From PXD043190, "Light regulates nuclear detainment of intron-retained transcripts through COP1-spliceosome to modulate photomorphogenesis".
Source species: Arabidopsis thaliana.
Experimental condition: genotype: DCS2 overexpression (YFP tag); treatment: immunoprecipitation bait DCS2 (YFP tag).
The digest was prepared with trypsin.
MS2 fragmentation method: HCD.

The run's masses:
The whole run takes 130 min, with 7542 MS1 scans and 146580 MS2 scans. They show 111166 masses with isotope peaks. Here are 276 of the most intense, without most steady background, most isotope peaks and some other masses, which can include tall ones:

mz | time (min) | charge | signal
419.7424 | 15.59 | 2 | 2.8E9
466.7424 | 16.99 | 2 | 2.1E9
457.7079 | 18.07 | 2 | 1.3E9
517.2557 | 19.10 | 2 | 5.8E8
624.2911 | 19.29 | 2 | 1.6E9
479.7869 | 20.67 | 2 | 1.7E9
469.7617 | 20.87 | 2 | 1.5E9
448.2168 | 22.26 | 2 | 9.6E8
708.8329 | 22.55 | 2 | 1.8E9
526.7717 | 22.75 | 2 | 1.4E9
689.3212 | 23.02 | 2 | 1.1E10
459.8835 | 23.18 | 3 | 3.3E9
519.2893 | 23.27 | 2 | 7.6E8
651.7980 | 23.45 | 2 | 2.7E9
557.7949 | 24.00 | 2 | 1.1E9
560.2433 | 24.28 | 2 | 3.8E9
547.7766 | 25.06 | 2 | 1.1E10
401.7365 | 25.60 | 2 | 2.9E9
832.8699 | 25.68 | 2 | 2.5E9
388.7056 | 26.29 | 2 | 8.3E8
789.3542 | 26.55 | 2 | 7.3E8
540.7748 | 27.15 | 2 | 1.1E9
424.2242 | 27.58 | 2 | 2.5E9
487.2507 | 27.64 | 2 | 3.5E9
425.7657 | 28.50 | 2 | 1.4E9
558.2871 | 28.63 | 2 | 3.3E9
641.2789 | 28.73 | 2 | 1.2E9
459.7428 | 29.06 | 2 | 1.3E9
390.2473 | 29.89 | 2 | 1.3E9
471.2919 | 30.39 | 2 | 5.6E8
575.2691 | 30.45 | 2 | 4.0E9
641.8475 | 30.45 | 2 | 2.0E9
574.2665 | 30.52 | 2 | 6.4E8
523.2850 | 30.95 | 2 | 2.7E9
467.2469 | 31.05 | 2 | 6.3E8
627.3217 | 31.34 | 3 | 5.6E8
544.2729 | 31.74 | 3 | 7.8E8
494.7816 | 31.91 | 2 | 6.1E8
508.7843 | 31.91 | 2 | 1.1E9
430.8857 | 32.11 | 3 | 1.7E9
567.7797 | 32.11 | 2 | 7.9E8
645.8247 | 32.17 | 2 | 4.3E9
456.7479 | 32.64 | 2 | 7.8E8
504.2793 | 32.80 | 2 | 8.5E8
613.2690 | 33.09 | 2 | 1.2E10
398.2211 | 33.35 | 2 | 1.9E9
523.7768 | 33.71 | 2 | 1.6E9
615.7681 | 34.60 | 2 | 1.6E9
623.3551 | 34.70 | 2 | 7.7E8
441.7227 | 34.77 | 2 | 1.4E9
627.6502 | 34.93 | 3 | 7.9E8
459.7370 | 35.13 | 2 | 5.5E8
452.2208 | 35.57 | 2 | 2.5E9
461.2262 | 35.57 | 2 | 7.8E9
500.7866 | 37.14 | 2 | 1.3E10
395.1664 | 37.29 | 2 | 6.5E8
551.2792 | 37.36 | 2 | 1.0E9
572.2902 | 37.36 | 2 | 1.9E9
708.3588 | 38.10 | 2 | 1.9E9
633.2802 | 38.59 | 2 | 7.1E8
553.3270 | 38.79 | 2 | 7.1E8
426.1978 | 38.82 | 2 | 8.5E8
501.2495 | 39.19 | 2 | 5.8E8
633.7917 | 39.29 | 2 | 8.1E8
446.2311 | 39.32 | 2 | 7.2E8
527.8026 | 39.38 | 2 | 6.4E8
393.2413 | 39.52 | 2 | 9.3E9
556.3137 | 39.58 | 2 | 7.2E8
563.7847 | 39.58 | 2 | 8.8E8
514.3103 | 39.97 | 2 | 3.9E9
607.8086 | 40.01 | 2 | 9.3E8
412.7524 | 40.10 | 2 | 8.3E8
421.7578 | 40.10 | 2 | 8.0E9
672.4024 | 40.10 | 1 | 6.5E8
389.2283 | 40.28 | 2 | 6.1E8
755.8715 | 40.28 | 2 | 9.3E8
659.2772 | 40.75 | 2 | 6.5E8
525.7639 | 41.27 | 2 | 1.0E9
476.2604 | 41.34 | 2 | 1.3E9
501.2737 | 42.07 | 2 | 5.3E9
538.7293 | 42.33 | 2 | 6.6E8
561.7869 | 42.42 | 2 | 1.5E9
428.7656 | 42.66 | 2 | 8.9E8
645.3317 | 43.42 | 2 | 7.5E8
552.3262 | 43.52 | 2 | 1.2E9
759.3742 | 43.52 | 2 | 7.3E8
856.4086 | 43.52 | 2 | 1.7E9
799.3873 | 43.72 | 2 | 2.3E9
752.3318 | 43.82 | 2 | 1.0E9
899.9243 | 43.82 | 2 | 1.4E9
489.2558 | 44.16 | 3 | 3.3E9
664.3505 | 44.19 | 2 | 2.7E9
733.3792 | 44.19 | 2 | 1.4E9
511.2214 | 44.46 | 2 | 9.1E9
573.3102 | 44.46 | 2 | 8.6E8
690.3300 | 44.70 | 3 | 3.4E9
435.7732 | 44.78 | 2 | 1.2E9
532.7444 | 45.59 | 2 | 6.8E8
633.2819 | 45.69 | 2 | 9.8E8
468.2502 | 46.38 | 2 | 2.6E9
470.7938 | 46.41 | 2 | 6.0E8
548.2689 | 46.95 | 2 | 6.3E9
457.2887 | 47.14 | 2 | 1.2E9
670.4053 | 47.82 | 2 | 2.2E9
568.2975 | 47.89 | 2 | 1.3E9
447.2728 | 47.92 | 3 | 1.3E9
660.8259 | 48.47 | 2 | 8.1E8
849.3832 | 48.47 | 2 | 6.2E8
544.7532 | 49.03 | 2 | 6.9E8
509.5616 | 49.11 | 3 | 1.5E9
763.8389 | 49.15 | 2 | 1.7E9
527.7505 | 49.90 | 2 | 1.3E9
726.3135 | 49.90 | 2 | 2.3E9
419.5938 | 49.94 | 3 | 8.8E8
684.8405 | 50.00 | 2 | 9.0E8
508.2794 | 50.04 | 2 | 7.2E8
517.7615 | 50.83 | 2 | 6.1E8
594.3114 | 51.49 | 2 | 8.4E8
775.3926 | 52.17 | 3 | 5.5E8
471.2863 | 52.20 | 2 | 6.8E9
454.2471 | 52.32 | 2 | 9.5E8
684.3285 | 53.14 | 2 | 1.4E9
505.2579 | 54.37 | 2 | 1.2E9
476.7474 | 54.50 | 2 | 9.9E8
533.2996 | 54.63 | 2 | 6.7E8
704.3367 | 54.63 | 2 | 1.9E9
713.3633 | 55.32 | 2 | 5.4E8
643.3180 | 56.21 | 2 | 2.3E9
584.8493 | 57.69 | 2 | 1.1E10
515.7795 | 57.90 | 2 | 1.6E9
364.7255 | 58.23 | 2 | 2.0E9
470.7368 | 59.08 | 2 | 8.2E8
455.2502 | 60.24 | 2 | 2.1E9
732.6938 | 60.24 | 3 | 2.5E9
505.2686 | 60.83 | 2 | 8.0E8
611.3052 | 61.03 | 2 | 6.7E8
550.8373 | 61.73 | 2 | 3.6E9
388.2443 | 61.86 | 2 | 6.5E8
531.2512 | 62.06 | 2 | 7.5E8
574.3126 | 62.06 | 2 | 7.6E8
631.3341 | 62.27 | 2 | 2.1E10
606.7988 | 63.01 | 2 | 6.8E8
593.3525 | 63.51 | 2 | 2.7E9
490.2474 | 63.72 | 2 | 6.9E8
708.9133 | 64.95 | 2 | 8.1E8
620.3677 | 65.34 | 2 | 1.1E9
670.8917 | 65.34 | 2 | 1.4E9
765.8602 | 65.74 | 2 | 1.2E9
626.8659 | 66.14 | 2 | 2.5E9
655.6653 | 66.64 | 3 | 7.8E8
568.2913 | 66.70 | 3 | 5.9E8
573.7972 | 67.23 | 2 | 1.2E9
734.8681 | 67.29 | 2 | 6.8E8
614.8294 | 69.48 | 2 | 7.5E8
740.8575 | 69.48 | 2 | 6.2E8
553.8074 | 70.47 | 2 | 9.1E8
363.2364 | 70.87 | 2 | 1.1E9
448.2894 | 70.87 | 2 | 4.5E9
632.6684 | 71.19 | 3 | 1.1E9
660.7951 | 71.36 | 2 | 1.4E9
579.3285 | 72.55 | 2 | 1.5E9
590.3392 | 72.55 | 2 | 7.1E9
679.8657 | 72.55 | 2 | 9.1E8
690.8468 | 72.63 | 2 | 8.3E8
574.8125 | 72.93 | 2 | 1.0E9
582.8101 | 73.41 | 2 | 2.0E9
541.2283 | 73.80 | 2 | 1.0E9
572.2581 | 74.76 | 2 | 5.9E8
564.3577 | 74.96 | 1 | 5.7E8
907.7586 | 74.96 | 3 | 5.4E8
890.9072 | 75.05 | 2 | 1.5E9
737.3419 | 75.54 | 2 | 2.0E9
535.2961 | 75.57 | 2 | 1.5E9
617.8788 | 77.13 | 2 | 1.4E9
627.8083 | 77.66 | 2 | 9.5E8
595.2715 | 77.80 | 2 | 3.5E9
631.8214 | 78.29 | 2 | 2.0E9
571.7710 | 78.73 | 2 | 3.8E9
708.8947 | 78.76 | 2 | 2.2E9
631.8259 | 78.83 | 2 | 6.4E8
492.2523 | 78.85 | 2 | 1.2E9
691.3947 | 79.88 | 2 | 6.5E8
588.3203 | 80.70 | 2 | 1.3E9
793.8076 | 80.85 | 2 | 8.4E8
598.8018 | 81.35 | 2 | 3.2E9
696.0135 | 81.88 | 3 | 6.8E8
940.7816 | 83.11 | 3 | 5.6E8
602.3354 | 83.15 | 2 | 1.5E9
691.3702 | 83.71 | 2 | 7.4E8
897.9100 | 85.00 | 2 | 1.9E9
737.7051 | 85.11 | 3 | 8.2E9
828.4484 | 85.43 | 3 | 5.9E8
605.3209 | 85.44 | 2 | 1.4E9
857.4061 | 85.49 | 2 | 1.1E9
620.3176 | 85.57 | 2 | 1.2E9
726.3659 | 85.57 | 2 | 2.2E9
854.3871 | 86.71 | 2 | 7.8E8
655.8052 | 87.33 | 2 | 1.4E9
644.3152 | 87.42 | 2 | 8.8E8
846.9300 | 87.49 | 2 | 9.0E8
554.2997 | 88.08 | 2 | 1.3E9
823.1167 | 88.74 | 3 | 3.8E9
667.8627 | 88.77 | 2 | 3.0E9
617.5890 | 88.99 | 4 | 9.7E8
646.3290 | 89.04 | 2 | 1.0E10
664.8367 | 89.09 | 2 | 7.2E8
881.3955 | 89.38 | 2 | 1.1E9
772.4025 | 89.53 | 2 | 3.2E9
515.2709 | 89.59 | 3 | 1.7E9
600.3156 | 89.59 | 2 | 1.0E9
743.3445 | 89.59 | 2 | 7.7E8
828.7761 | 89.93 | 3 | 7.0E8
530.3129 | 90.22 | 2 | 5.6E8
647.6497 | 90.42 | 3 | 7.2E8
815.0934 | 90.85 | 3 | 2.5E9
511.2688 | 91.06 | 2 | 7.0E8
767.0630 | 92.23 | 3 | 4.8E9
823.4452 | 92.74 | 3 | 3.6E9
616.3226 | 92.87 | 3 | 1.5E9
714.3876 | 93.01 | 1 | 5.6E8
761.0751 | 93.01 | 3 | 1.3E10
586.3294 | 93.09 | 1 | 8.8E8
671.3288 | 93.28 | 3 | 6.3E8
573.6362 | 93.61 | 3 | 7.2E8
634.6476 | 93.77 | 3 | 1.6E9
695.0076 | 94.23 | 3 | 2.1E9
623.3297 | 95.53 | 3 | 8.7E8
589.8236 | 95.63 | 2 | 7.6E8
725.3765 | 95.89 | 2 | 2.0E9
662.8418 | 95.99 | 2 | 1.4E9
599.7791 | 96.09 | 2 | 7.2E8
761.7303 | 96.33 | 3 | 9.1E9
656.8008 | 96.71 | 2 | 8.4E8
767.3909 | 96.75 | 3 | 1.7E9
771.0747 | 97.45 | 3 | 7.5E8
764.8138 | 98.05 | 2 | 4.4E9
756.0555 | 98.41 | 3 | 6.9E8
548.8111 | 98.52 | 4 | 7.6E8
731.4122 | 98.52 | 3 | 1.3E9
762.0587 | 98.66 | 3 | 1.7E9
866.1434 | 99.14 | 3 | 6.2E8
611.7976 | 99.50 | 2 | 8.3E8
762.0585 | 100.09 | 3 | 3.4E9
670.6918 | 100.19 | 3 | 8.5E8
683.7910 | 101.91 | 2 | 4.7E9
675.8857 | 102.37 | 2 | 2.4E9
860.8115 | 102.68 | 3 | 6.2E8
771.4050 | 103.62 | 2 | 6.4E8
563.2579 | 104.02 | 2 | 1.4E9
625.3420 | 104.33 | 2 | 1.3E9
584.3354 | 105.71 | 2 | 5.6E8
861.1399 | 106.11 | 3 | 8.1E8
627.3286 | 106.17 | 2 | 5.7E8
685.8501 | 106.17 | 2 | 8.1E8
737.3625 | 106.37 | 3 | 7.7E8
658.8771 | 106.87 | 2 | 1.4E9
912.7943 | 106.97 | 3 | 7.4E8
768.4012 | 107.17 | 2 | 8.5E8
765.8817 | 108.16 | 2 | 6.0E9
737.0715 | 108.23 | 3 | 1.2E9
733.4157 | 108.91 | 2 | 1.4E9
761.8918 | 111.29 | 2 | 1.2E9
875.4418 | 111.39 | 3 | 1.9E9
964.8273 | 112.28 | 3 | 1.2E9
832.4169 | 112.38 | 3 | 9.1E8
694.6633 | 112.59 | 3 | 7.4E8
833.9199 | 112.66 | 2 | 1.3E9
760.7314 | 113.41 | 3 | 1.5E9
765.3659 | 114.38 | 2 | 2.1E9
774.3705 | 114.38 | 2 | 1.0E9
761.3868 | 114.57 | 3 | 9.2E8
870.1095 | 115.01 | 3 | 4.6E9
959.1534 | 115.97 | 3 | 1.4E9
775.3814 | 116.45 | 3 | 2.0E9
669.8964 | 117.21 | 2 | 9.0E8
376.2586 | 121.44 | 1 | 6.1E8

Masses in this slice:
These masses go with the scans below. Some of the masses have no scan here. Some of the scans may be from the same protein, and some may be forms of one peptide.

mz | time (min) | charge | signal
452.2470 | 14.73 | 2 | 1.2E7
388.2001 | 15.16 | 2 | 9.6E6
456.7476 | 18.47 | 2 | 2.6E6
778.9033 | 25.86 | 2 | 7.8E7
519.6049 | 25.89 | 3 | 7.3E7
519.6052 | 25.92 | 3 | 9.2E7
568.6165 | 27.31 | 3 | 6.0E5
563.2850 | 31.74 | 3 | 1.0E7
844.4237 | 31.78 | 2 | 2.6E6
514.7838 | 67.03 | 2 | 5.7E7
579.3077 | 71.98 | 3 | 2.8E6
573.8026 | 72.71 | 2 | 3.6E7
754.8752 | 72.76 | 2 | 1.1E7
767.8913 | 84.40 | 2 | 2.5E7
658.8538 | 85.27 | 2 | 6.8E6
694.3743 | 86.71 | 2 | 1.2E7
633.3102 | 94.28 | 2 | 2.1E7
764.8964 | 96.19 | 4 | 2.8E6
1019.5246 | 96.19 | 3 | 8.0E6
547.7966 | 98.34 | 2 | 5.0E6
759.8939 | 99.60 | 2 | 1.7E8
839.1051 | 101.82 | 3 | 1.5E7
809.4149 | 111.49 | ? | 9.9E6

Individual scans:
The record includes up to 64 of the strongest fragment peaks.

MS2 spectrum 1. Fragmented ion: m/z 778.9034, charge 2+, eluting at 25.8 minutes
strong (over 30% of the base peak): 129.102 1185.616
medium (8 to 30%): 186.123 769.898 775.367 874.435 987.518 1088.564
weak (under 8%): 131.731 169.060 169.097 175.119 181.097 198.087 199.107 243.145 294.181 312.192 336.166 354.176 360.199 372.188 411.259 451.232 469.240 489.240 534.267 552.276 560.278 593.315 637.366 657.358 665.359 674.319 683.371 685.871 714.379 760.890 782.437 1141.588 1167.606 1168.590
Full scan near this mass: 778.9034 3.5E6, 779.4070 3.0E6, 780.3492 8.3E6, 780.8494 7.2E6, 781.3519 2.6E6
Explained peaks:
y1: 175.119
y3: 360.199
y4: 489.240
y5: 560.278
y6: 674.319
y7: 775.367
y8: 874.435
y9: 987.518
y10: 1088.564
y11: 1185.616
y11^2+: 593.315
y12^2+: 657.358
y13^2+: 685.871
y14^2+: 714.379
b4: 372.188
b5: 469.240
b7: 683.371
b8: 782.437
y11-H2O: 1167.606
y11-NH3: 1168.590
b2-H2O: 169.060
b4-H2O: 354.176
b5-H2O: 451.232
b6-H2O: 552.276
b7-H2O: 665.359
p-H2O^2+: 769.898
internal PT-H2O: 181.097
internal GK: 186.123
internal PT: 199.107
internal GGK: 243.145
internal PTI-H2O: 294.181
internal PTI: 312.192
internal PTIV: 411.259
Candidate peptides:
1. EGGKPTIVTNAEGQR (99%)
From: Heat shock 70 kDa protein 6, chloroplastic (HSP70-6, Q9STW6) (or a close relative)

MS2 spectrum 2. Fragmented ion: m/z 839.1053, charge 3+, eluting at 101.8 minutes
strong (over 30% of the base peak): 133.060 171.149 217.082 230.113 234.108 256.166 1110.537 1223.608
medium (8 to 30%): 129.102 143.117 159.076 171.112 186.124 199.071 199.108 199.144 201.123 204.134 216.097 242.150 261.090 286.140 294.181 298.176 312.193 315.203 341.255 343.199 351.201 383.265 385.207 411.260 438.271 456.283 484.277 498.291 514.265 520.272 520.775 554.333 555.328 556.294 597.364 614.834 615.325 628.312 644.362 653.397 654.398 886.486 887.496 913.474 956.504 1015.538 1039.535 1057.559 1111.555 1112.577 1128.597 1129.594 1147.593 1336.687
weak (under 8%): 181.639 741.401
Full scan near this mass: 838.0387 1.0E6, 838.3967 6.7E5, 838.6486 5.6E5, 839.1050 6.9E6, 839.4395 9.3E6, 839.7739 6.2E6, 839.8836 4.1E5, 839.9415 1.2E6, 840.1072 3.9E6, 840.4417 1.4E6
Explained peaks:
y1: 133.060
y2: 234.108
y6: 644.362
y9: 886.486
y10: 1015.538
b2: 199.144
b3: 256.166
b5: 484.277
b6: 597.364
b11: 1057.559
b12: 1128.597
y2-H2O: 216.097
y2-NH3: 217.082
b11-H2O: 1039.535
b12-NH3: 1111.555
a2: 171.149
a5: 456.283
internal AVA: 242.150
internal GID: 286.140
internal PTI-H2O: 294.181
internal PTI: 312.193
internal VGID: 385.207
internal PTIV: 411.260
y9 iso1: 887.496
b12 iso1: 1129.594
Candidate peptides:
1. VVGIDLGTTNSAVAAMEGGKPTIVTN (90%)
From: Heat shock 70 kDa protein 6, chloroplastic (HSP70-6, Q9STW6) (or a close relative)

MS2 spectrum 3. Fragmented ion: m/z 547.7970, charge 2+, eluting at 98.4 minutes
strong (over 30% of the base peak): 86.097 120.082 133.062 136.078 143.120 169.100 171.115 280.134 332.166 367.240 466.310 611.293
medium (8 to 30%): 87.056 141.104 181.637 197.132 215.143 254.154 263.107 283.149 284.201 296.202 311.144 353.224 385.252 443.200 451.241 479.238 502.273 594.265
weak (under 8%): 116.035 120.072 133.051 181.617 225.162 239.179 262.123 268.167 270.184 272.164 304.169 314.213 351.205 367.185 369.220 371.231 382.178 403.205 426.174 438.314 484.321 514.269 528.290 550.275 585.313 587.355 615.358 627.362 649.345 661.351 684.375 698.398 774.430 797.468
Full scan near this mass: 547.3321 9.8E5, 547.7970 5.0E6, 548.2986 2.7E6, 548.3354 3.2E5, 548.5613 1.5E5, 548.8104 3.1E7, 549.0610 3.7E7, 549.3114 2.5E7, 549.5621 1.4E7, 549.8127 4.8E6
Explained peaks:
y1: 133.062
y2: 280.134
y3: 443.200
y5: 611.293
b2: 171.115
b3: 284.201
b4: 385.252
b5: 484.321
y1-NH3: 116.035
y2-H2O: 262.123
y2-NH3: 263.107
y3-NH3: 426.174
y5-NH3: 594.265
b4-H2O: 367.240
b5-H2O: 466.310
b8-H2O: 797.468
a2: 143.120
internal PA-CO: 141.104
internal PA: 169.100
internal VP: 197.132
internal IT: 215.143
internal VPA: 268.167
internal YF-CO: 283.149
internal VIT-H2O: 296.202
internal YF: 311.144
internal VIT: 314.213
internal PAY: 332.166
internal TVPA: 369.220
internal PAYF: 479.238
imm(L/I): 86.097
imm(N): 87.056
imm(F): 120.082
imm(Y): 136.078
Candidate peptides:
1. AVITVPAYFN (99%)
From: Heat shock 70 kDa protein 6, chloroplastic (HSP70-6, Q9STW6) (or a close relative)

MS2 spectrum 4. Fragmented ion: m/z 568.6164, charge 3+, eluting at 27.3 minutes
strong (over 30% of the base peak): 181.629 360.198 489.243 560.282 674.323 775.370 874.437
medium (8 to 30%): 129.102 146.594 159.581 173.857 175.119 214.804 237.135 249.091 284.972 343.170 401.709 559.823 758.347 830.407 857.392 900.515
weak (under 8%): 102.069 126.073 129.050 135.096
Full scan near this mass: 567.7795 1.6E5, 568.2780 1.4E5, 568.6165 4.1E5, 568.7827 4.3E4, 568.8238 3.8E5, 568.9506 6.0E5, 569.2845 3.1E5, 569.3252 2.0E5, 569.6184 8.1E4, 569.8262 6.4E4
Relative to scan 1, this peptide measures about 147.04 Da heavier. Recurring here: scan 1's y1, y3, y4, y5, y6, y7 and y8. Moved by the same mass: that scan's b7 to 830.407 (b8 here).
Explained peaks:
y1: 175.119
y3: 360.198
y4: 489.243
y5: 560.282
y6: 674.323
y7: 775.370
y8: 874.437
b8: 830.407
y3-NH3: 343.170
y7-NH3: 758.347
a2: 249.091
Candidate peptides:
1. M[Oxidation]EGGKPTIVTNAEGQR (90%)
From: Heat shock 70 kDa protein 6, chloroplastic (HSP70-6, Q9STW6) (or a close relative)

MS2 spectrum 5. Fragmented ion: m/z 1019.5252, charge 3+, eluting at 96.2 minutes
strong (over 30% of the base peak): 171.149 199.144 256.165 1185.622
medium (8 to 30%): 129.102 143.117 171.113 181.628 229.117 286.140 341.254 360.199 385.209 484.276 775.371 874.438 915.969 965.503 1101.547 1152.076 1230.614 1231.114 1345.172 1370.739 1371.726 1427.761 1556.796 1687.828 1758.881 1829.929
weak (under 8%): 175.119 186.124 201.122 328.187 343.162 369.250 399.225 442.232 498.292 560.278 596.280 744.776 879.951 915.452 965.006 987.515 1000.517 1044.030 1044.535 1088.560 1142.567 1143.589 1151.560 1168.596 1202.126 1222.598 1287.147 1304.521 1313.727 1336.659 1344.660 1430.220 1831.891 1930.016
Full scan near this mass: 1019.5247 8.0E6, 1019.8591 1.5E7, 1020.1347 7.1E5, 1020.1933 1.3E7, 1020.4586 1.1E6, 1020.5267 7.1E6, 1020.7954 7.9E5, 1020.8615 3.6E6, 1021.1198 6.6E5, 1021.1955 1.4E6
Compared with scan 2, the neutral mass is about 541.26 Da heavier. The peaks in common include that scan's b2, b3 and b5. Moved by the same mass: scan 2's y2 to 775.371 (y7 here), y6 to 1185.622 (y11 here), y9 to 1427.761 (y14 here), y10 to 1556.796 (y15 here).
Explained peaks:
y1: 175.119
y3: 360.199
y5: 560.278
y7: 775.371
y8: 874.438
y9: 987.515
y10: 1088.560
y11: 1185.622
y12: 1313.727
y13: 1370.739
y14: 1427.761
y15: 1556.796
y16: 1687.828
y17: 1758.881
y17^2+: 879.951
y18: 1829.929
y18^2+: 915.452
y19^2+: 965.006
y20^2+: 1000.517
y21^2+: 1044.030
y25^2+: 1230.614
y26^2+: 1287.147
y27^2+: 1344.660
b2: 199.144
b3: 256.165
b4: 369.250
b5: 484.276
y11-NH3: 1168.596
y23-H2O^2+: 1142.567
a2: 171.149
a4: 341.254
internal GI-CO: 143.117
internal GI: 171.113
internal GK: 186.124
internal VT: 201.122
internal ID: 229.117
internal GID: 286.140
internal VGID: 385.209
internal GIDL: 399.225
y19^2+ iso1: 965.503
y21^2+ iso1: 1044.535
y25^2+ iso1: 1231.114
y27^2+ iso1: 1345.172
Candidate peptides:
1. VVGIDLGTTNSAVAAMEGGKPTIVTNAEGQR (99%)
From: Heat shock 70 kDa protein 6, chloroplastic (HSP70-6, Q9STW6) (or a close relative)

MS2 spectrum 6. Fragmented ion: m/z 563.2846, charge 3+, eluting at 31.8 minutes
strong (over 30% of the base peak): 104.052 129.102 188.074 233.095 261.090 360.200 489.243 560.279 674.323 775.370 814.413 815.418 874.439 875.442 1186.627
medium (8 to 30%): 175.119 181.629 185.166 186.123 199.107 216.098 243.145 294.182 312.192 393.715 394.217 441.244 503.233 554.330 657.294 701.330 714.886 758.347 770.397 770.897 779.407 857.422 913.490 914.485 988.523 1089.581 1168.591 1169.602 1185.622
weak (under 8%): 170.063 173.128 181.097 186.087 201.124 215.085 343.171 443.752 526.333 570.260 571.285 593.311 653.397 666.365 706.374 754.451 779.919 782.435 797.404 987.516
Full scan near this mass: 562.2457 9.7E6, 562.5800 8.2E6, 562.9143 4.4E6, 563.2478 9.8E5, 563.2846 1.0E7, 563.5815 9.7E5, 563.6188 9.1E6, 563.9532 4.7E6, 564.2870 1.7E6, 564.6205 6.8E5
Against scan 4, the neutral mass is about 16.00 Da lighter. The peaks in common include scan 4's y1, y3, y4, y5, y6, y7 and y8. Moved by the same mass: scan 4's b8 to 814.413.
Explained peaks:
y1: 175.119
y3: 360.200
y4: 489.243
y5: 560.279
y6: 674.323
y7: 775.370
y8: 874.439
y9: 987.516
y11: 1185.622
y11^2+: 593.311
b2: 261.090
b5: 503.233
b7: 701.330
b8: 814.413
b9: 913.490
y3-NH3: 343.171
y6-NH3: 657.294
y7-NH3: 758.347
y11-NH3: 1168.591
y15-NH3^2+: 770.397
a2: 233.095
internal VT-CO: 173.128
internal PT-H2O: 181.097
internal NA: 186.087
internal GK: 186.123
internal PT: 199.107
internal VT: 201.124
internal TN: 216.098
internal GGK: 243.145
internal PTI-H2O: 294.182
internal PTI: 312.192
imm(M): 104.052
y15-NH3^2+ iso1: 770.897
y9 iso1: 988.523
Candidate peptides:
1. MEGGKPTIVTNAEGQR (99%)
From: Heat shock 70 kDa protein 6, chloroplastic (HSP70-6, Q9STW6) (or a close relative)

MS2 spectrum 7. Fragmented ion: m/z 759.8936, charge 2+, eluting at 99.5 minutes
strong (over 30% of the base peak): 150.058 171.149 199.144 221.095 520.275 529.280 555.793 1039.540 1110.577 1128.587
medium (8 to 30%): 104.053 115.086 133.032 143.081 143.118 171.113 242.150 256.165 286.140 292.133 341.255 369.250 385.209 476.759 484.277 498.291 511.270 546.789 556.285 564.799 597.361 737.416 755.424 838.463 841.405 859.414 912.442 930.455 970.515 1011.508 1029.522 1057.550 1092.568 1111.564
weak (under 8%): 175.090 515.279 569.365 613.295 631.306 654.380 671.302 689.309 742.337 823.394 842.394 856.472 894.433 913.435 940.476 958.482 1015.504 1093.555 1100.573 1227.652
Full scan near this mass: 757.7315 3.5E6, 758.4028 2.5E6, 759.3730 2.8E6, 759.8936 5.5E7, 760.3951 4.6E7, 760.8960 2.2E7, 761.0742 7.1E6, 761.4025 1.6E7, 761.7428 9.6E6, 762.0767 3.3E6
Relative to scan 2, this peptide measures about 996.52 Da lighter. Shared peaks include that scan's b2, b3, b5, b6, b11 and b12.
Explained peaks:
y1: 150.058
y2: 221.095
y3: 292.133
b2: 199.144
b3: 256.165
b4: 369.250
b5: 484.277
b6: 597.361
b7: 654.380
b8: 755.424
b9: 856.472
b10: 970.515
b11: 1057.550
b12: 1128.587
b13: 1227.652
b8-H2O: 737.416
b9-H2O: 838.463
b11-H2O: 1039.540
b12-H2O: 1110.577
b12-NH3: 1111.564
a2: 171.149
a4: 341.255
a6: 569.365
internal AA-CO: 115.086
internal AA: 143.081
internal GI-CO: 143.118
internal GI: 171.113
internal AVA: 242.150
internal GID: 286.140
internal VGID: 385.209
imm(M): 104.053
Candidate peptides:
1. VVGIDLGTTNSAVAAM (99%)
From: Heat shock 70 kDa protein 6, chloroplastic (HSP70-6, Q9STW6) (or a close relative)

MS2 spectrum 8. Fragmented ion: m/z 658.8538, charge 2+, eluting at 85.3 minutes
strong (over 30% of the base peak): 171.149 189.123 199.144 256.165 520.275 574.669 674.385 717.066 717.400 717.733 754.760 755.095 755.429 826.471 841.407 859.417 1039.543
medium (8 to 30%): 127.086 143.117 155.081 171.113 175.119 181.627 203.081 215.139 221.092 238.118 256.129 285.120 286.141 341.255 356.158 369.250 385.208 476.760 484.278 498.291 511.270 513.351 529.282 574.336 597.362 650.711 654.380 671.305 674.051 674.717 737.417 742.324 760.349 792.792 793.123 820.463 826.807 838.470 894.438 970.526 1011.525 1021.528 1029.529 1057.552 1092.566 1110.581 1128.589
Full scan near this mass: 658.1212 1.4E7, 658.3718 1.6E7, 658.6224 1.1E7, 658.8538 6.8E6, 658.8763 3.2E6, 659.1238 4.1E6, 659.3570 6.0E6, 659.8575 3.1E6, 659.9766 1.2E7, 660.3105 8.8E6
Relative to scan 7, this peptide measures about 202.08 Da lighter. Shared peaks include that scan's b4, b5, b6, b7, b8, b10, b11 and b12.
Explained peaks:
y2: 189.123
b2: 199.144
b3: 256.165
b4: 369.250
b5: 484.278
b6: 597.362
b7: 654.380
b8: 755.429
b10: 970.526
b11: 1057.552
b12: 1128.589
y2-H2O: 171.113
b8-H2O: 737.417
b9-H2O: 838.470
b11-H2O: 1039.543
b12-H2O: 1110.581
a2: 171.149
a4: 341.255
internal GID: 286.141
internal VGID: 385.208
Candidate peptides:
1. VVGIDLGTTNSAVA (99%)
From: Heat shock 70 kDa protein 6, chloroplastic (HSP70-6, Q9STW6) (or a close relative)

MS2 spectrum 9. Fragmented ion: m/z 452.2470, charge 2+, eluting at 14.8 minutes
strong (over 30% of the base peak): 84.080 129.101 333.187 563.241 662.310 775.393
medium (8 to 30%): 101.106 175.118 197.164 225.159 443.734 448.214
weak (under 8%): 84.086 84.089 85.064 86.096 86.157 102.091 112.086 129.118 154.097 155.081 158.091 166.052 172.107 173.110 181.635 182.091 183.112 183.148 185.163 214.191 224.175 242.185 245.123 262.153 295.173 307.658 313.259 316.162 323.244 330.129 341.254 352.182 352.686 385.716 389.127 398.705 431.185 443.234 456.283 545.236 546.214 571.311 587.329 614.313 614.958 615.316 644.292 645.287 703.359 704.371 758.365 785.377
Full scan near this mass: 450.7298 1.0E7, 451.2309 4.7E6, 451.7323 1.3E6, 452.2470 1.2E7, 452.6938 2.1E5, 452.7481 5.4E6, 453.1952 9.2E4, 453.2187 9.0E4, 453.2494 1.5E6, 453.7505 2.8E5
Explained peaks:
y1: 175.118
y2: 262.153
y3: 333.187
y4: 448.214
y5: 563.241
y6: 662.310
y7: 775.393
b2: 242.185
b3: 341.254
b4: 456.283
b5: 571.311
y1-NH3: 158.091
y2-NH3: 245.123
y3-NH3: 316.162
y4-NH3: 431.185
y5-H2O: 545.236
y5-NH3: 546.214
y6-NH3: 645.287
y7-NH3: 758.365
b2-H2O: 224.175
b2-NH3: 225.159
b3-H2O: 323.244
a1: 101.106
a2: 214.191
a3: 313.259
p-NH3^2+: 443.734
internal VDD: 330.129
internal DDAS: 389.127
imm(K-NH3): 84.080
imm(L/I): 86.096
imm(R-NH3): 112.086
Candidate peptides:
1. KLVDDASR (99%)
From: Heat shock 70 kDa protein 6, chloroplastic (HSP70-6, Q9STW6) (or a close relative)

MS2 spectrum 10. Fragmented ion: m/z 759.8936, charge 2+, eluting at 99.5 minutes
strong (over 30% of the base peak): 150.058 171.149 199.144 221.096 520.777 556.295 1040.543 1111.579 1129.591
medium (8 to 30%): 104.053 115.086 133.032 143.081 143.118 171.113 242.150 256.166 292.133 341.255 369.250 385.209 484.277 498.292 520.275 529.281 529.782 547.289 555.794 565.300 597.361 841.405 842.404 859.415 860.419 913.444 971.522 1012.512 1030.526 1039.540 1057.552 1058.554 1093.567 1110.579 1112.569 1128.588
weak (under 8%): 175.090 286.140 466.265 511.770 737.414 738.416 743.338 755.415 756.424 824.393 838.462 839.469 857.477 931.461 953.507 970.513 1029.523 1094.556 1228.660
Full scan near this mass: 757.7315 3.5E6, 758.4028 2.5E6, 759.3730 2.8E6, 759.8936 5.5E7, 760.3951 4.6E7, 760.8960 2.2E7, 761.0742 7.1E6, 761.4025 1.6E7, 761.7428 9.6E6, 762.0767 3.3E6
The same precursor as scan 7 and at about the same time. Recurring here: that scan's b5, b6, b10, b11, b12, y1, y2 and y3.
Explained peaks:
y1: 150.058
y2: 221.096
y3: 292.133
b2: 199.144
b3: 256.166
b4: 369.250
b5: 484.277
b6: 597.361
b10: 970.513
b11: 1057.552
b12: 1128.588
b5-H2O: 466.265
b8-H2O: 737.414
b9-H2O: 838.462
b11-H2O: 1039.540
b12-H2O: 1110.579
a2: 171.149
a4: 341.255
internal AA-CO: 115.086
internal AA: 143.081
internal GI-CO: 143.118
internal GI: 171.113
internal AVA: 242.150
internal GID: 286.140
internal VGID: 385.209
imm(M): 104.053
Candidate peptides:
1. VVGIDLGTTNSAVAAM (99%)
From: Heat shock 70 kDa protein 6, chloroplastic (HSP70-6, Q9STW6) (or a close relative)

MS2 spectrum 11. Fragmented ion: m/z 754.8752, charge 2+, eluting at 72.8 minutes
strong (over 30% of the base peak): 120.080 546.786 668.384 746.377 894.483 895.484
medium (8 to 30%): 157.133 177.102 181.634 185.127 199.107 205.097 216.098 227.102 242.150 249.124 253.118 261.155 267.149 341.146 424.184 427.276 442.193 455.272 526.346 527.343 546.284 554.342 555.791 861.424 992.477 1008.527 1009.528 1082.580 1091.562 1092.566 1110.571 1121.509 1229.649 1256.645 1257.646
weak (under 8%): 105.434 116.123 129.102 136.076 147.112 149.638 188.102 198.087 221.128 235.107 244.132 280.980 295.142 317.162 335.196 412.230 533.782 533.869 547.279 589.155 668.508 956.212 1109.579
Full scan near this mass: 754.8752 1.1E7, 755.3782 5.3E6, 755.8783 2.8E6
Explained peaks:
y2: 253.118
b4: 455.272
b5: 554.342
b6: 668.384
b8: 894.483
b9: 1008.527
b10: 1109.579
b11: 1256.645
y2-H2O: 235.107
b10-H2O: 1091.562
b10-H2O^2+: 546.284
b10-NH3^2+: 546.786
a4: 427.276
a5: 526.346
p-NH3^2+: 746.377
internal NT-CO: 188.102
internal NT-H2O: 198.087
internal PE-CO: 199.107
internal NT: 216.098
internal TF-CO: 221.128
internal PE: 227.102
internal TF: 249.124
internal NPE: 341.146
internal PENT: 442.193
imm(F): 120.080
b8 iso1: 895.484
Candidate peptides:
1. RQAVVNPENTFFS (99%)
From: Heat shock 70 kDa protein 6, chloroplastic (HSP70-6, Q9STW6) (or a close relative)

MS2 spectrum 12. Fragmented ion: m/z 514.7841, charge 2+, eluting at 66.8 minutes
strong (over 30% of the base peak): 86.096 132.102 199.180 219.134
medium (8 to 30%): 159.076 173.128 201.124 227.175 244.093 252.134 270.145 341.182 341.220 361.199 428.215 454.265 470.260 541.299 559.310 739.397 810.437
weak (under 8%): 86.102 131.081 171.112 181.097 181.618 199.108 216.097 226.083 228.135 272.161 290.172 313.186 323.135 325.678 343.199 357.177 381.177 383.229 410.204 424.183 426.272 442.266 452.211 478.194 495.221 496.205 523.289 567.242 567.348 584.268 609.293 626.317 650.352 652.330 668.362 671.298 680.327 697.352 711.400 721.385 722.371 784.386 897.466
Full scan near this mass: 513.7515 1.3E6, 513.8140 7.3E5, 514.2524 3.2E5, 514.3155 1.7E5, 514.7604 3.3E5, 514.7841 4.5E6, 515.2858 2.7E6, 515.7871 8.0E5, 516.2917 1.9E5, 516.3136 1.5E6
Explained peaks:
y1: 132.102
y2: 219.134
y3: 290.172
y6: 559.310
b2: 227.175
b3: 341.220
b4: 470.260
b6: 668.362
b7: 739.397
b8: 810.437
b9: 897.466
y2-H2O: 201.124
y3-H2O: 272.161
y4-H2O: 343.199
y6-H2O: 541.299
y8-H2O: 784.386
b6-H2O: 650.352
b7-H2O: 721.385
b7-NH3: 722.371
a2: 199.180
a4: 442.266
a7: 711.400
internal AS-CO: 131.081
internal AS: 159.076
internal PT-CO: 171.112
internal PT-H2O: 181.097
internal PT: 199.108
internal NE-CO: 216.097
internal NE-H2O: 226.083
internal IN: 228.135
internal NE: 244.093
internal PTA-H2O: 252.134
internal PTA: 270.145
internal PTAA: 341.182
internal INE: 357.177
internal PTAAS: 428.215
imm(L/I): 86.096
Candidate peptides:
1. IINEPTAASL (99%)
From: Heat shock 70 kDa protein 6, chloroplastic (HSP70-6, Q9STW6) (or a close relative)

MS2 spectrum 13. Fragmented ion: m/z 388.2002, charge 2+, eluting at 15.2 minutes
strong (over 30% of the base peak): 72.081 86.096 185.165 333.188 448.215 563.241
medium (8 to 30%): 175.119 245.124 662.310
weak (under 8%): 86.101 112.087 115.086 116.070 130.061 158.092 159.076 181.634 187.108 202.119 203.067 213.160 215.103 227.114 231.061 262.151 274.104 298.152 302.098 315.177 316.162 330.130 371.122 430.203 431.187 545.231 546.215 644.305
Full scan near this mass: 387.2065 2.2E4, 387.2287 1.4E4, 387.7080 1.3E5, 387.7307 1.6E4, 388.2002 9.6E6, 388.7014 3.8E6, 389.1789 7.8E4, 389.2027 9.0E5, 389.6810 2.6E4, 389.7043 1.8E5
Relative to scan 9, the neutral mass is about 128.09 Da lighter. Recurring here: that scan's y1, y2, y3, y4, y5 and y6. Moved by the same mass: that scan's b3 to 213.160 (b2 here).
Explained peaks:
y1: 175.119
y2: 262.151
y3: 333.188
y4: 448.215
y5: 563.241
y6: 662.310
b2: 213.160
y1-NH3: 158.092
y2-NH3: 245.124
y3-H2O: 315.177
y3-NH3: 316.162
y4-H2O: 430.203
y4-NH3: 431.187
y5-H2O: 545.231
y5-NH3: 546.215
y6-H2O: 644.305
a2: 185.165
internal AS: 159.076
internal VD-CO: 187.108
internal DD-CO: 203.067
internal VD: 215.103
internal DD: 231.061
internal DAS: 274.104
internal DDA: 302.098
internal VDD: 330.130
imm(V): 72.081
imm(L/I): 86.096
imm(R-NH3): 112.087
Candidate peptides:
1. LVDDASR (99%)
From: Heat shock 70 kDa protein 6, chloroplastic (HSP70-6, Q9STW6) (or a close relative)

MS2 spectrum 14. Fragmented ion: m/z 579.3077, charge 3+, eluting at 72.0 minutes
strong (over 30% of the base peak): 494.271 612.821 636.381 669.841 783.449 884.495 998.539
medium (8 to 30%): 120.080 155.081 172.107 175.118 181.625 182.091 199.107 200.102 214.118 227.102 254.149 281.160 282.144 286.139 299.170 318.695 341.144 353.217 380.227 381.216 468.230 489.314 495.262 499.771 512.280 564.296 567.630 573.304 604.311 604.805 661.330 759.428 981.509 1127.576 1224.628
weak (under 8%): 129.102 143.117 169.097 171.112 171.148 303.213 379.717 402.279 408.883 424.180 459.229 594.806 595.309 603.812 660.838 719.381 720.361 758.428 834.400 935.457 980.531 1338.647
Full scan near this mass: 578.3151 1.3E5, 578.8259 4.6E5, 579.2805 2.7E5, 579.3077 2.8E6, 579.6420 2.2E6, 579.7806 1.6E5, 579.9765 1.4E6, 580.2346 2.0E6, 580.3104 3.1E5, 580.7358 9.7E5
Explained peaks:
y1: 175.118
y2: 303.213
y3: 402.279
y4: 489.314
y5: 636.381
y5^2+: 318.695
y6: 783.449
y7: 884.495
y8: 998.539
y8^2+: 499.771
y9: 1127.576
y9^2+: 564.296
y10: 1224.628
y10^2+: 612.821
y11^2+: 669.841
y12^2+: 719.381
b2: 200.102
b3: 299.170
b5: 512.280
y8-H2O: 980.531
y8-NH3: 981.509
y10-H2O^2+: 603.812
y10-NH3^2+: 604.311
y11-H2O^2+: 660.838
y11-NH3^2+: 661.330
b2-H2O: 182.091
b3-H2O: 281.160
b3-NH3: 282.144
b4-H2O: 380.227
b4-NH3: 381.216
b5-H2O: 494.271
b7-H2O: 720.361
b8-H2O: 834.400
b9-H2O: 935.457
a2: 172.107
p-H2O^3+: 573.304
internal AV-CO: 143.117
internal AV: 171.112
internal PE-CO: 199.107
internal VN: 214.118
internal PE: 227.102
internal NPE: 341.144
imm(F): 120.080
Candidate peptides:
1. QAVVNPENTFFSVKR (99%)
From: Heat shock 70 kDa protein 6, chloroplastic (HSP70-6, Q9STW6) (or a close relative)

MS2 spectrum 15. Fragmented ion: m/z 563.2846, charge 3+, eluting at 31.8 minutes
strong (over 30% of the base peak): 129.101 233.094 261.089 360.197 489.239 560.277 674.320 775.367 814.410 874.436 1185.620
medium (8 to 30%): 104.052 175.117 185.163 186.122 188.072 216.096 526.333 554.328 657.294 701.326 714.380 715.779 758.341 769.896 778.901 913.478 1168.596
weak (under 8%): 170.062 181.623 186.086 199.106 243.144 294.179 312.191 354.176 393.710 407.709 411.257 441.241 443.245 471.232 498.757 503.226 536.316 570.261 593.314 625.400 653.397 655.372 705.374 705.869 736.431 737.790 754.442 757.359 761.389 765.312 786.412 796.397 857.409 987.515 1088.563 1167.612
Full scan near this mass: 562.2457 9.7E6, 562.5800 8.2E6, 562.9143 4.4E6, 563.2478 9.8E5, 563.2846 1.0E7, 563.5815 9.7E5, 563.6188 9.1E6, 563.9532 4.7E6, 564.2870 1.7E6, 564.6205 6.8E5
Same precursor as scan 6 and at about the same time. Recurring here: scan 6's y4, y5, y6, y7, y8, y9, y11 and y11^2+.
Explained peaks:
y1: 175.117
y3: 360.197
y4: 489.239
y5: 560.277
y6: 674.320
y7: 775.367
y8: 874.436
y9: 987.515
y10: 1088.563
y11: 1185.620
y11^2+: 593.314
y14^2+: 714.380
y15^2+: 778.901
b2: 261.089
b5: 503.226
b7: 701.326
b8: 814.410
b8^2+: 407.709
b9: 913.478
b15^2+: 757.359
y4-H2O: 471.232
y6-NH3: 657.294
y7-NH3: 758.341
y8-NH3: 857.409
y11-H2O: 1167.612
y11-NH3: 1168.596
y14-H2O^2+: 705.374
y14-NH3^2+: 705.869
y15-H2O^2+: 769.896
b8-H2O: 796.397
b10-H2O^2+: 498.757
a2: 233.094
a8: 786.412
internal NA: 186.086
internal GK: 186.122
internal PT: 199.106
internal TN: 216.096
internal GGK: 243.144
internal PTI-H2O: 294.179
internal PTI: 312.191
internal PTIV: 411.257
imm(M): 104.052
Candidate peptides:
1. MEGGKPTIVTNAEGQR (99%)
From: Heat shock 70 kDa protein 6, chloroplastic (HSP70-6, Q9STW6) (or a close relative)

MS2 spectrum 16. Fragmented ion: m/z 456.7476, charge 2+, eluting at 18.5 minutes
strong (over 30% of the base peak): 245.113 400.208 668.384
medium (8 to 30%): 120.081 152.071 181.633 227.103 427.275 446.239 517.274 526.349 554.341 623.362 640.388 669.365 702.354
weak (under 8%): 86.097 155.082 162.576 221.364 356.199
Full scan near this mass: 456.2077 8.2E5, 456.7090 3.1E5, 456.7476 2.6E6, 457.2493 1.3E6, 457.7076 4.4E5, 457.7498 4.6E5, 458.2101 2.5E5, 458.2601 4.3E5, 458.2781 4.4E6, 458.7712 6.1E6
Explained peaks:
y2: 245.113
b3: 356.199
b5: 554.341
b6: 668.384
y2-H2O: 227.103
a5: 526.349
a6: 640.388
Candidate peptides:
1. RQAVVNPE (55%)
From: Heat shock 70 kDa protein 6, chloroplastic (HSP70-6, Q9STW6) (or a close relative), if the peptide is right

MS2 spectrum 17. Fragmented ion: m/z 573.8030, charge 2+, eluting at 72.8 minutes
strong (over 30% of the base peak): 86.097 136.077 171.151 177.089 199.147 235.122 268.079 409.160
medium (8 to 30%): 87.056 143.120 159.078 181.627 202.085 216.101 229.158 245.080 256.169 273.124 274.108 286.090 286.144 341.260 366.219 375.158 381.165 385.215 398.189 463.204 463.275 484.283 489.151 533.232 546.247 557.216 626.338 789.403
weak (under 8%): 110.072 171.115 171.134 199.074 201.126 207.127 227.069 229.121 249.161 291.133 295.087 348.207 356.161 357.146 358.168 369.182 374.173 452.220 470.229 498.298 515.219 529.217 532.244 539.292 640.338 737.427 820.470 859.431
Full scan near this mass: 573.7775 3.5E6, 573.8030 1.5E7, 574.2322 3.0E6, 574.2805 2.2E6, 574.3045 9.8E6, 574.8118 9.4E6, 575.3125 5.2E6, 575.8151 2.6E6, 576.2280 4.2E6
Relative to scan 8, this peptide measures about 170.10 Da lighter. Recurring here: scan 8's b2, b3 and b5.
Explained peaks:
y2: 177.089
y3: 291.133
b2: 199.147
b3: 256.169
b5: 484.283
y2-H2O: 159.078
y3-H2O: 273.124
y3-NH3: 274.108
y4-H2O: 374.173
y4-NH3: 375.158
y6-H2O: 532.244
y6-NH3: 533.232
b8-H2O: 737.427
a2: 171.151
internal GID: 286.144
internal VGID: 385.215
imm(L/I): 86.097
imm(N): 87.056
Candidate peptides:
1. VVGIDLGTTNSA (85%)
From: Heat shock 70 kDa protein 6, chloroplastic (HSP70-6, Q9STW6) (or a close relative)

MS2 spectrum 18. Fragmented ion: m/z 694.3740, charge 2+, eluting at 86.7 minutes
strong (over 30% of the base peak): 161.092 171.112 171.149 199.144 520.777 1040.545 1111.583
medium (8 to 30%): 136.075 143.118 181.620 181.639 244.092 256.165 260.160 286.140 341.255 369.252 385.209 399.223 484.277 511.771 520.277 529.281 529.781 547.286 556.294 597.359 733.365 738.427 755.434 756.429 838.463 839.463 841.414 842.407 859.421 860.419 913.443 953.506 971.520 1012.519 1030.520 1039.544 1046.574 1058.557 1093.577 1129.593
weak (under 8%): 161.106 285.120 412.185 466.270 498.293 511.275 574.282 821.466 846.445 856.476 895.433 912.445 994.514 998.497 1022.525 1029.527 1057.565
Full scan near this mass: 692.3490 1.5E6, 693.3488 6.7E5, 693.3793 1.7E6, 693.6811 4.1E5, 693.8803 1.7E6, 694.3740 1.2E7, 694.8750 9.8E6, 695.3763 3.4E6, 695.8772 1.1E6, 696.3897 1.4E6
Relative to scan 8, the neutral mass is about 71.04 Da heavier. The peaks in common include that scan's b2, b3, b4, b5, b6 and b8. Moved by the same mass: scan 8's y2 to 260.160 (y3 here).
Explained peaks:
y2: 161.092
y3: 260.160
b2: 199.144
b3: 256.165
b4: 369.252
b5: 484.277
b6: 597.359
b8: 755.434
b9: 856.476
b5-H2O: 466.270
b9-H2O: 838.463
b11-H2O: 1039.544
a2: 171.149
a4: 341.255
internal GI-CO: 143.118
internal GI: 171.112
internal GID: 286.140
internal VGID: 385.209
internal GIDL: 399.223
Candidate peptides:
1. VVGIDLGTTNSAVAA (99%)
From: Heat shock 70 kDa protein 6, chloroplastic (HSP70-6, Q9STW6) (or a close relative)

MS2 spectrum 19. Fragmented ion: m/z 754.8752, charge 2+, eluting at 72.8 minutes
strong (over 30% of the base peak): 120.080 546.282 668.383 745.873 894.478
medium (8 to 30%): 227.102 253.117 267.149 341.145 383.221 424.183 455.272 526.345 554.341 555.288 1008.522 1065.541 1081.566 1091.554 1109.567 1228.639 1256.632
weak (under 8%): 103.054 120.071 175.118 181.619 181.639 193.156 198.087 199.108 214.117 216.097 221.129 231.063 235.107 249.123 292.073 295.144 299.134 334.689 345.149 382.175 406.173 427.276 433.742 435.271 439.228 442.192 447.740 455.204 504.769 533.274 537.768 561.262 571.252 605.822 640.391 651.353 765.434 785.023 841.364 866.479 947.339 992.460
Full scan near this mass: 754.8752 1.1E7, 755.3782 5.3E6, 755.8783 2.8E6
Same precursor as scan 11 and at about the same time. The peaks in common include scan 11's b4, b5, b6, b8, b9, b10, b11 and y2.
Explained peaks:
y2: 253.117
y7: 841.364
b4: 455.272
b5: 554.341
b6: 668.383
b7: 765.434
b7^2+: 383.221
b8: 894.478
b8^2+: 447.740
b9: 1008.522
b9^2+: 504.769
b10: 1109.567
b10^2+: 555.288
b11: 1256.632
y2-H2O: 235.107
y3-H2O: 382.175
b6-NH3: 651.353
b8-NH3^2+: 439.228
b10-H2O: 1091.554
b10-H2O^2+: 546.282
a4: 427.276
a5: 526.345
a6: 640.391
a8: 866.479
a10: 1081.566
a11: 1228.639
p-H2O^2+: 745.873
internal NT-H2O: 198.087
internal PE-CO: 199.108
internal VN: 214.117
internal NT: 216.097
internal TF-CO: 221.129
internal PE: 227.102
internal TF: 249.123
internal FF-CO: 267.149
internal FF: 295.144
internal NPE: 341.145
internal PENT: 442.192
imm(F): 120.080
Candidate peptides:
1. RQAVVNPENTFFS (99%)
From: Heat shock 70 kDa protein 6, chloroplastic (HSP70-6, Q9STW6) (or a close relative)

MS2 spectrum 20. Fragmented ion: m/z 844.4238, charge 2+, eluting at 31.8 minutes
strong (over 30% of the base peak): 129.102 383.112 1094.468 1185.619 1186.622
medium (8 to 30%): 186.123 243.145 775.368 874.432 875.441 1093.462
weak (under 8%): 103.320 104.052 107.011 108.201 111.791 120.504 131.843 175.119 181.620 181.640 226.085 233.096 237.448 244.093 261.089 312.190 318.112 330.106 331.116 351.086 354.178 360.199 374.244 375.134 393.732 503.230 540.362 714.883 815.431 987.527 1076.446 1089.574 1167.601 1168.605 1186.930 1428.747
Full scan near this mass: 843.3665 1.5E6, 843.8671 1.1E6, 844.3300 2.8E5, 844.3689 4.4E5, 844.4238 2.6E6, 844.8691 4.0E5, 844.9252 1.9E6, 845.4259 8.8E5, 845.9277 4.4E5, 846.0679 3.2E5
Same neutral mass as scan 6, in a different charge state and at about the same time. Recurring here: scan 6's b2, b5, y1, y3, y7, y8, y9 and y11.
Explained peaks:
y1: 175.119
y3: 360.199
y7: 775.368
y8: 874.432
y9: 987.527
y11: 1185.619
b2: 261.089
b3: 318.112
b4: 375.134
b5: 503.230
y11-H2O: 1167.601
y11-NH3: 1168.605
a2: 233.096
internal GGK: 243.145
internal EGG: 244.093
internal PTI: 312.190
imm(M): 104.052
y8 iso1: 875.441
Candidate peptides:
1. MEGGKPTIVTNAEGQR (99%)
From: Heat shock 70 kDa protein 6, chloroplastic (HSP70-6, Q9STW6) (or a close relative)

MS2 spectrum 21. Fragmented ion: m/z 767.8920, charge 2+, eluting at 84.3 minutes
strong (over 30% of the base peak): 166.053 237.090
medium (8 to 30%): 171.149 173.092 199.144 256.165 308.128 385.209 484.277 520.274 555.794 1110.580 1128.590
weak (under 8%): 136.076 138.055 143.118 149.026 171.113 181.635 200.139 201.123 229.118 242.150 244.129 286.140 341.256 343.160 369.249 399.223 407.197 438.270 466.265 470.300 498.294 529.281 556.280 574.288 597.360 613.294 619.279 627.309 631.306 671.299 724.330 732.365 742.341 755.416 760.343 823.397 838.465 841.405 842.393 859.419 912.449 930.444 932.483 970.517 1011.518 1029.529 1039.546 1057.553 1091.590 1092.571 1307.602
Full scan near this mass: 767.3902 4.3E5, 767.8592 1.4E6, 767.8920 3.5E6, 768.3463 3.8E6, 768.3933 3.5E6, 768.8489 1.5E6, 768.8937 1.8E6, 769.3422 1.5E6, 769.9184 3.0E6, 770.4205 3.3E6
Against scan 7, this peptide measures about 16.00 Da heavier. Shared peaks include scan 7's b2, b3, b4, b5, b6, b10, b11 and b12. Shifted by that mass: that scan's y1 to 166.053, y2 to 237.090, y3 to 308.128.
Explained peaks:
y1: 166.053
y2: 237.090
y3: 308.128
y4: 407.197
b2: 199.144
b3: 256.165
b4: 369.249
b5: 484.277
b6: 597.360
b10: 970.517
b11: 1057.553
b12: 1128.590
y2-CH4SO: 173.092
y3-CH4SO: 244.129
b5-H2O: 466.265
b9-H2O: 838.465
b11-H2O: 1039.546
b12-H2O: 1110.580
a2: 171.149
a4: 341.256
internal GI-CO: 143.118
internal GI: 171.113
internal ID-CO: 201.123
internal ID: 229.118
internal AVA: 242.150
internal GID: 286.140
internal VGID: 385.209
internal GIDL: 399.223
Candidate peptides:
1. VVGIDLGTTNSAVAAM[Oxidation] (99%)
From: Heat shock 70 kDa protein 6, chloroplastic (HSP70-6, Q9STW6) (or a close relative)

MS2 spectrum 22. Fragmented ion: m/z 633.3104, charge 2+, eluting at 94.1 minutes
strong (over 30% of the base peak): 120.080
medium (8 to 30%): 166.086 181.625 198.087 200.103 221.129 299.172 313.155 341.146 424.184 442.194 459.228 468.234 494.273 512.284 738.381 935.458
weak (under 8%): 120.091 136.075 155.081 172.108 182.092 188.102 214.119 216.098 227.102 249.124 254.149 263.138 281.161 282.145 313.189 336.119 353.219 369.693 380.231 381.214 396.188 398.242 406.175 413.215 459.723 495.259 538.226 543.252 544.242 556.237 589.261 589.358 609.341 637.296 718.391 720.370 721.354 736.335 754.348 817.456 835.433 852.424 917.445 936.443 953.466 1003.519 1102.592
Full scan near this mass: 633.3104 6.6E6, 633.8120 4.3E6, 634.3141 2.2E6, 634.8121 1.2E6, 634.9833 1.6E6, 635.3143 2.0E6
Against scan 14, the neutral mass is about 470.30 Da lighter. Shared peaks include that scan's b2, b3 and b5. Moved by the same mass: that scan's y5 to 166.086 (y1 here), y6 to 313.155 (y2 here), y10 to 754.348 (y6 here).
Explained peaks:
y1: 166.086
y2: 313.155
y6: 754.348
b2: 200.103
b3: 299.172
b4: 398.242
b5: 512.284
b6: 609.341
b7: 738.381
b8: 852.424
b9: 953.466
y3-H2O: 396.188
y6-H2O: 736.335
b2-H2O: 182.092
b3-H2O: 281.161
b3-NH3: 282.145
b4-H2O: 380.231
b4-NH3: 381.214
b5-H2O: 494.273
b5-NH3: 495.259
b7-H2O: 720.370
b7-NH3: 721.354
b9-H2O: 935.458
b9-NH3: 936.443
a2: 172.108
internal NT-CO: 188.102
internal NT-H2O: 198.087
internal VN: 214.119
internal NT: 216.098
internal TF-CO: 221.129
internal PE: 227.102
internal TF: 249.124
internal VVN: 313.189
internal NPE: 341.146
internal PENT: 442.194
internal PENTF: 589.261
imm(F): 120.080
Candidate peptides:
1. QAVVNPENTFF (99%)
From: Heat shock 70 kDa protein 6, chloroplastic (HSP70-6, Q9STW6) (or a close relative)

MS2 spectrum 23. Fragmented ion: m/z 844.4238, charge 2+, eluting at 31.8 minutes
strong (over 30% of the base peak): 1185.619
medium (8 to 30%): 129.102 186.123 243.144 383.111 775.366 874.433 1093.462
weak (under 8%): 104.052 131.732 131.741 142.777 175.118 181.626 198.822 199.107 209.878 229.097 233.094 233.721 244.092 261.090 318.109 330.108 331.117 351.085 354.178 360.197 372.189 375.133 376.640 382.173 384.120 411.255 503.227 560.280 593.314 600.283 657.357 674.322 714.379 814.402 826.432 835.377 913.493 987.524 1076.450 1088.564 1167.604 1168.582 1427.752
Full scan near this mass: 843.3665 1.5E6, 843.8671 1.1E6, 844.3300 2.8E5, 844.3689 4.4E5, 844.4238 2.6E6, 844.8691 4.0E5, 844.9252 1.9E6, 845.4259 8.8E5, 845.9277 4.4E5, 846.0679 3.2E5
Same precursor as scan 20 and at about the same time. The peaks in common include that scan's b4, b5, y1, y3, y7, y8, y9 and y11.
Explained peaks:
y1: 175.118
y3: 360.197
y5: 560.280
y6: 674.322
y7: 775.366
y8: 874.433
y9: 987.524
y10: 1088.564
y11: 1185.619
y11^2+: 593.314
y12^2+: 657.357
y14: 1427.752
y14^2+: 714.379
b2: 261.090
b3: 318.109
b4: 375.133
b5: 503.227
b6: 600.283
b8: 814.402
b9: 913.493
y11-H2O: 1167.604
y11-NH3: 1168.582
a2: 233.094
internal GK: 186.123
internal PT: 199.107
internal GGK: 243.144
internal EGG: 244.092
internal EGGK: 372.189
imm(M): 104.052
Candidate peptides:
1. MEGGKPTIVTNAEGQR (99%)
From: Heat shock 70 kDa protein 6, chloroplastic (HSP70-6, Q9STW6) (or a close relative)

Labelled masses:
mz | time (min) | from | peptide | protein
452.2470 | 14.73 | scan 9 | KLVDDASR | HSP70-6 (or a close relative)
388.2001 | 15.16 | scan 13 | LVDDASR | HSP70-6 (or a close relative)
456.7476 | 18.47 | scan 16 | RQAVVNPE (uncertain) | HSP70-6 (or a close relative), if the peptide is right
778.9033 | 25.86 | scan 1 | EGGKPTIVTNAEGQR | HSP70-6 (or a close relative)
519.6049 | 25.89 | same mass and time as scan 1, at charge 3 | EGGKPTIVTNAEGQR | HSP70-6 (or a close relative)
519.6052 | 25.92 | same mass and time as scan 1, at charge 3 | EGGKPTIVTNAEGQR | HSP70-6 (or a close relative)
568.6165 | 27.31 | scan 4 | M[Oxidation]EGGKPTIVTNAEGQR | HSP70-6 (or a close relative)
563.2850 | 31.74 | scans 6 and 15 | MEGGKPTIVTNAEGQR | HSP70-6 (or a close relative)
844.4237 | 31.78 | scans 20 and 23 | MEGGKPTIVTNAEGQR | HSP70-6 (or a close relative)
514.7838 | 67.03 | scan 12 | IINEPTAASL | HSP70-6 (or a close relative)
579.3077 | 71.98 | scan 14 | QAVVNPENTFFSVKR | HSP70-6 (or a close relative)
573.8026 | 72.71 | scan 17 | VVGIDLGTTNSA | HSP70-6 (or a close relative)
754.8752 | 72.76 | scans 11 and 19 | RQAVVNPENTFFS | HSP70-6 (or a close relative)
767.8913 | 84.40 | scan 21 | VVGIDLGTTNSAVAAM[Oxidation] | HSP70-6 (or a close relative)
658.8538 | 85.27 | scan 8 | VVGIDLGTTNSAVA | HSP70-6 (or a close relative)
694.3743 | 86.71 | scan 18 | VVGIDLGTTNSAVAA | HSP70-6 (or a close relative)
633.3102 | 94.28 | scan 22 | QAVVNPENTFF | HSP70-6 (or a close relative)
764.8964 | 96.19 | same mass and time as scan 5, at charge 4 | VVGIDLGTTNSAVAAMEGGKPTIVTNAEGQR | HSP70-6 (or a close relative)
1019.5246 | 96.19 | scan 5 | VVGIDLGTTNSAVAAMEGGKPTIVTNAEGQR | HSP70-6 (or a close relative)
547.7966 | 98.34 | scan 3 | AVITVPAYFN | HSP70-6 (or a close relative)
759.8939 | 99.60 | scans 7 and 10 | VVGIDLGTTNSAVAAM | HSP70-6 (or a close relative)
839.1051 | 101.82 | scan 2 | VVGIDLGTTNSAVAAMEGGKPTIVTN | HSP70-6 (or a close relative)
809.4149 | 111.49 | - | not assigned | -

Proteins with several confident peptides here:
- Scans 1, 2, 3, 4, 5, 6, 7, 8, 9, 10, 11, 12, 13, 14, 15, 17, 18, 19, 20, 21, 22 and 23: 15 peptides of Heat shock 70 kDa protein 6, chloroplastic (HSP70-6, Q9STW6). These scans cover residues 80-110, 132-147, 198-205, 214-223 and 244-253 of its 718 residues. Each could also come from a close relative. Scan 16 may belong here too.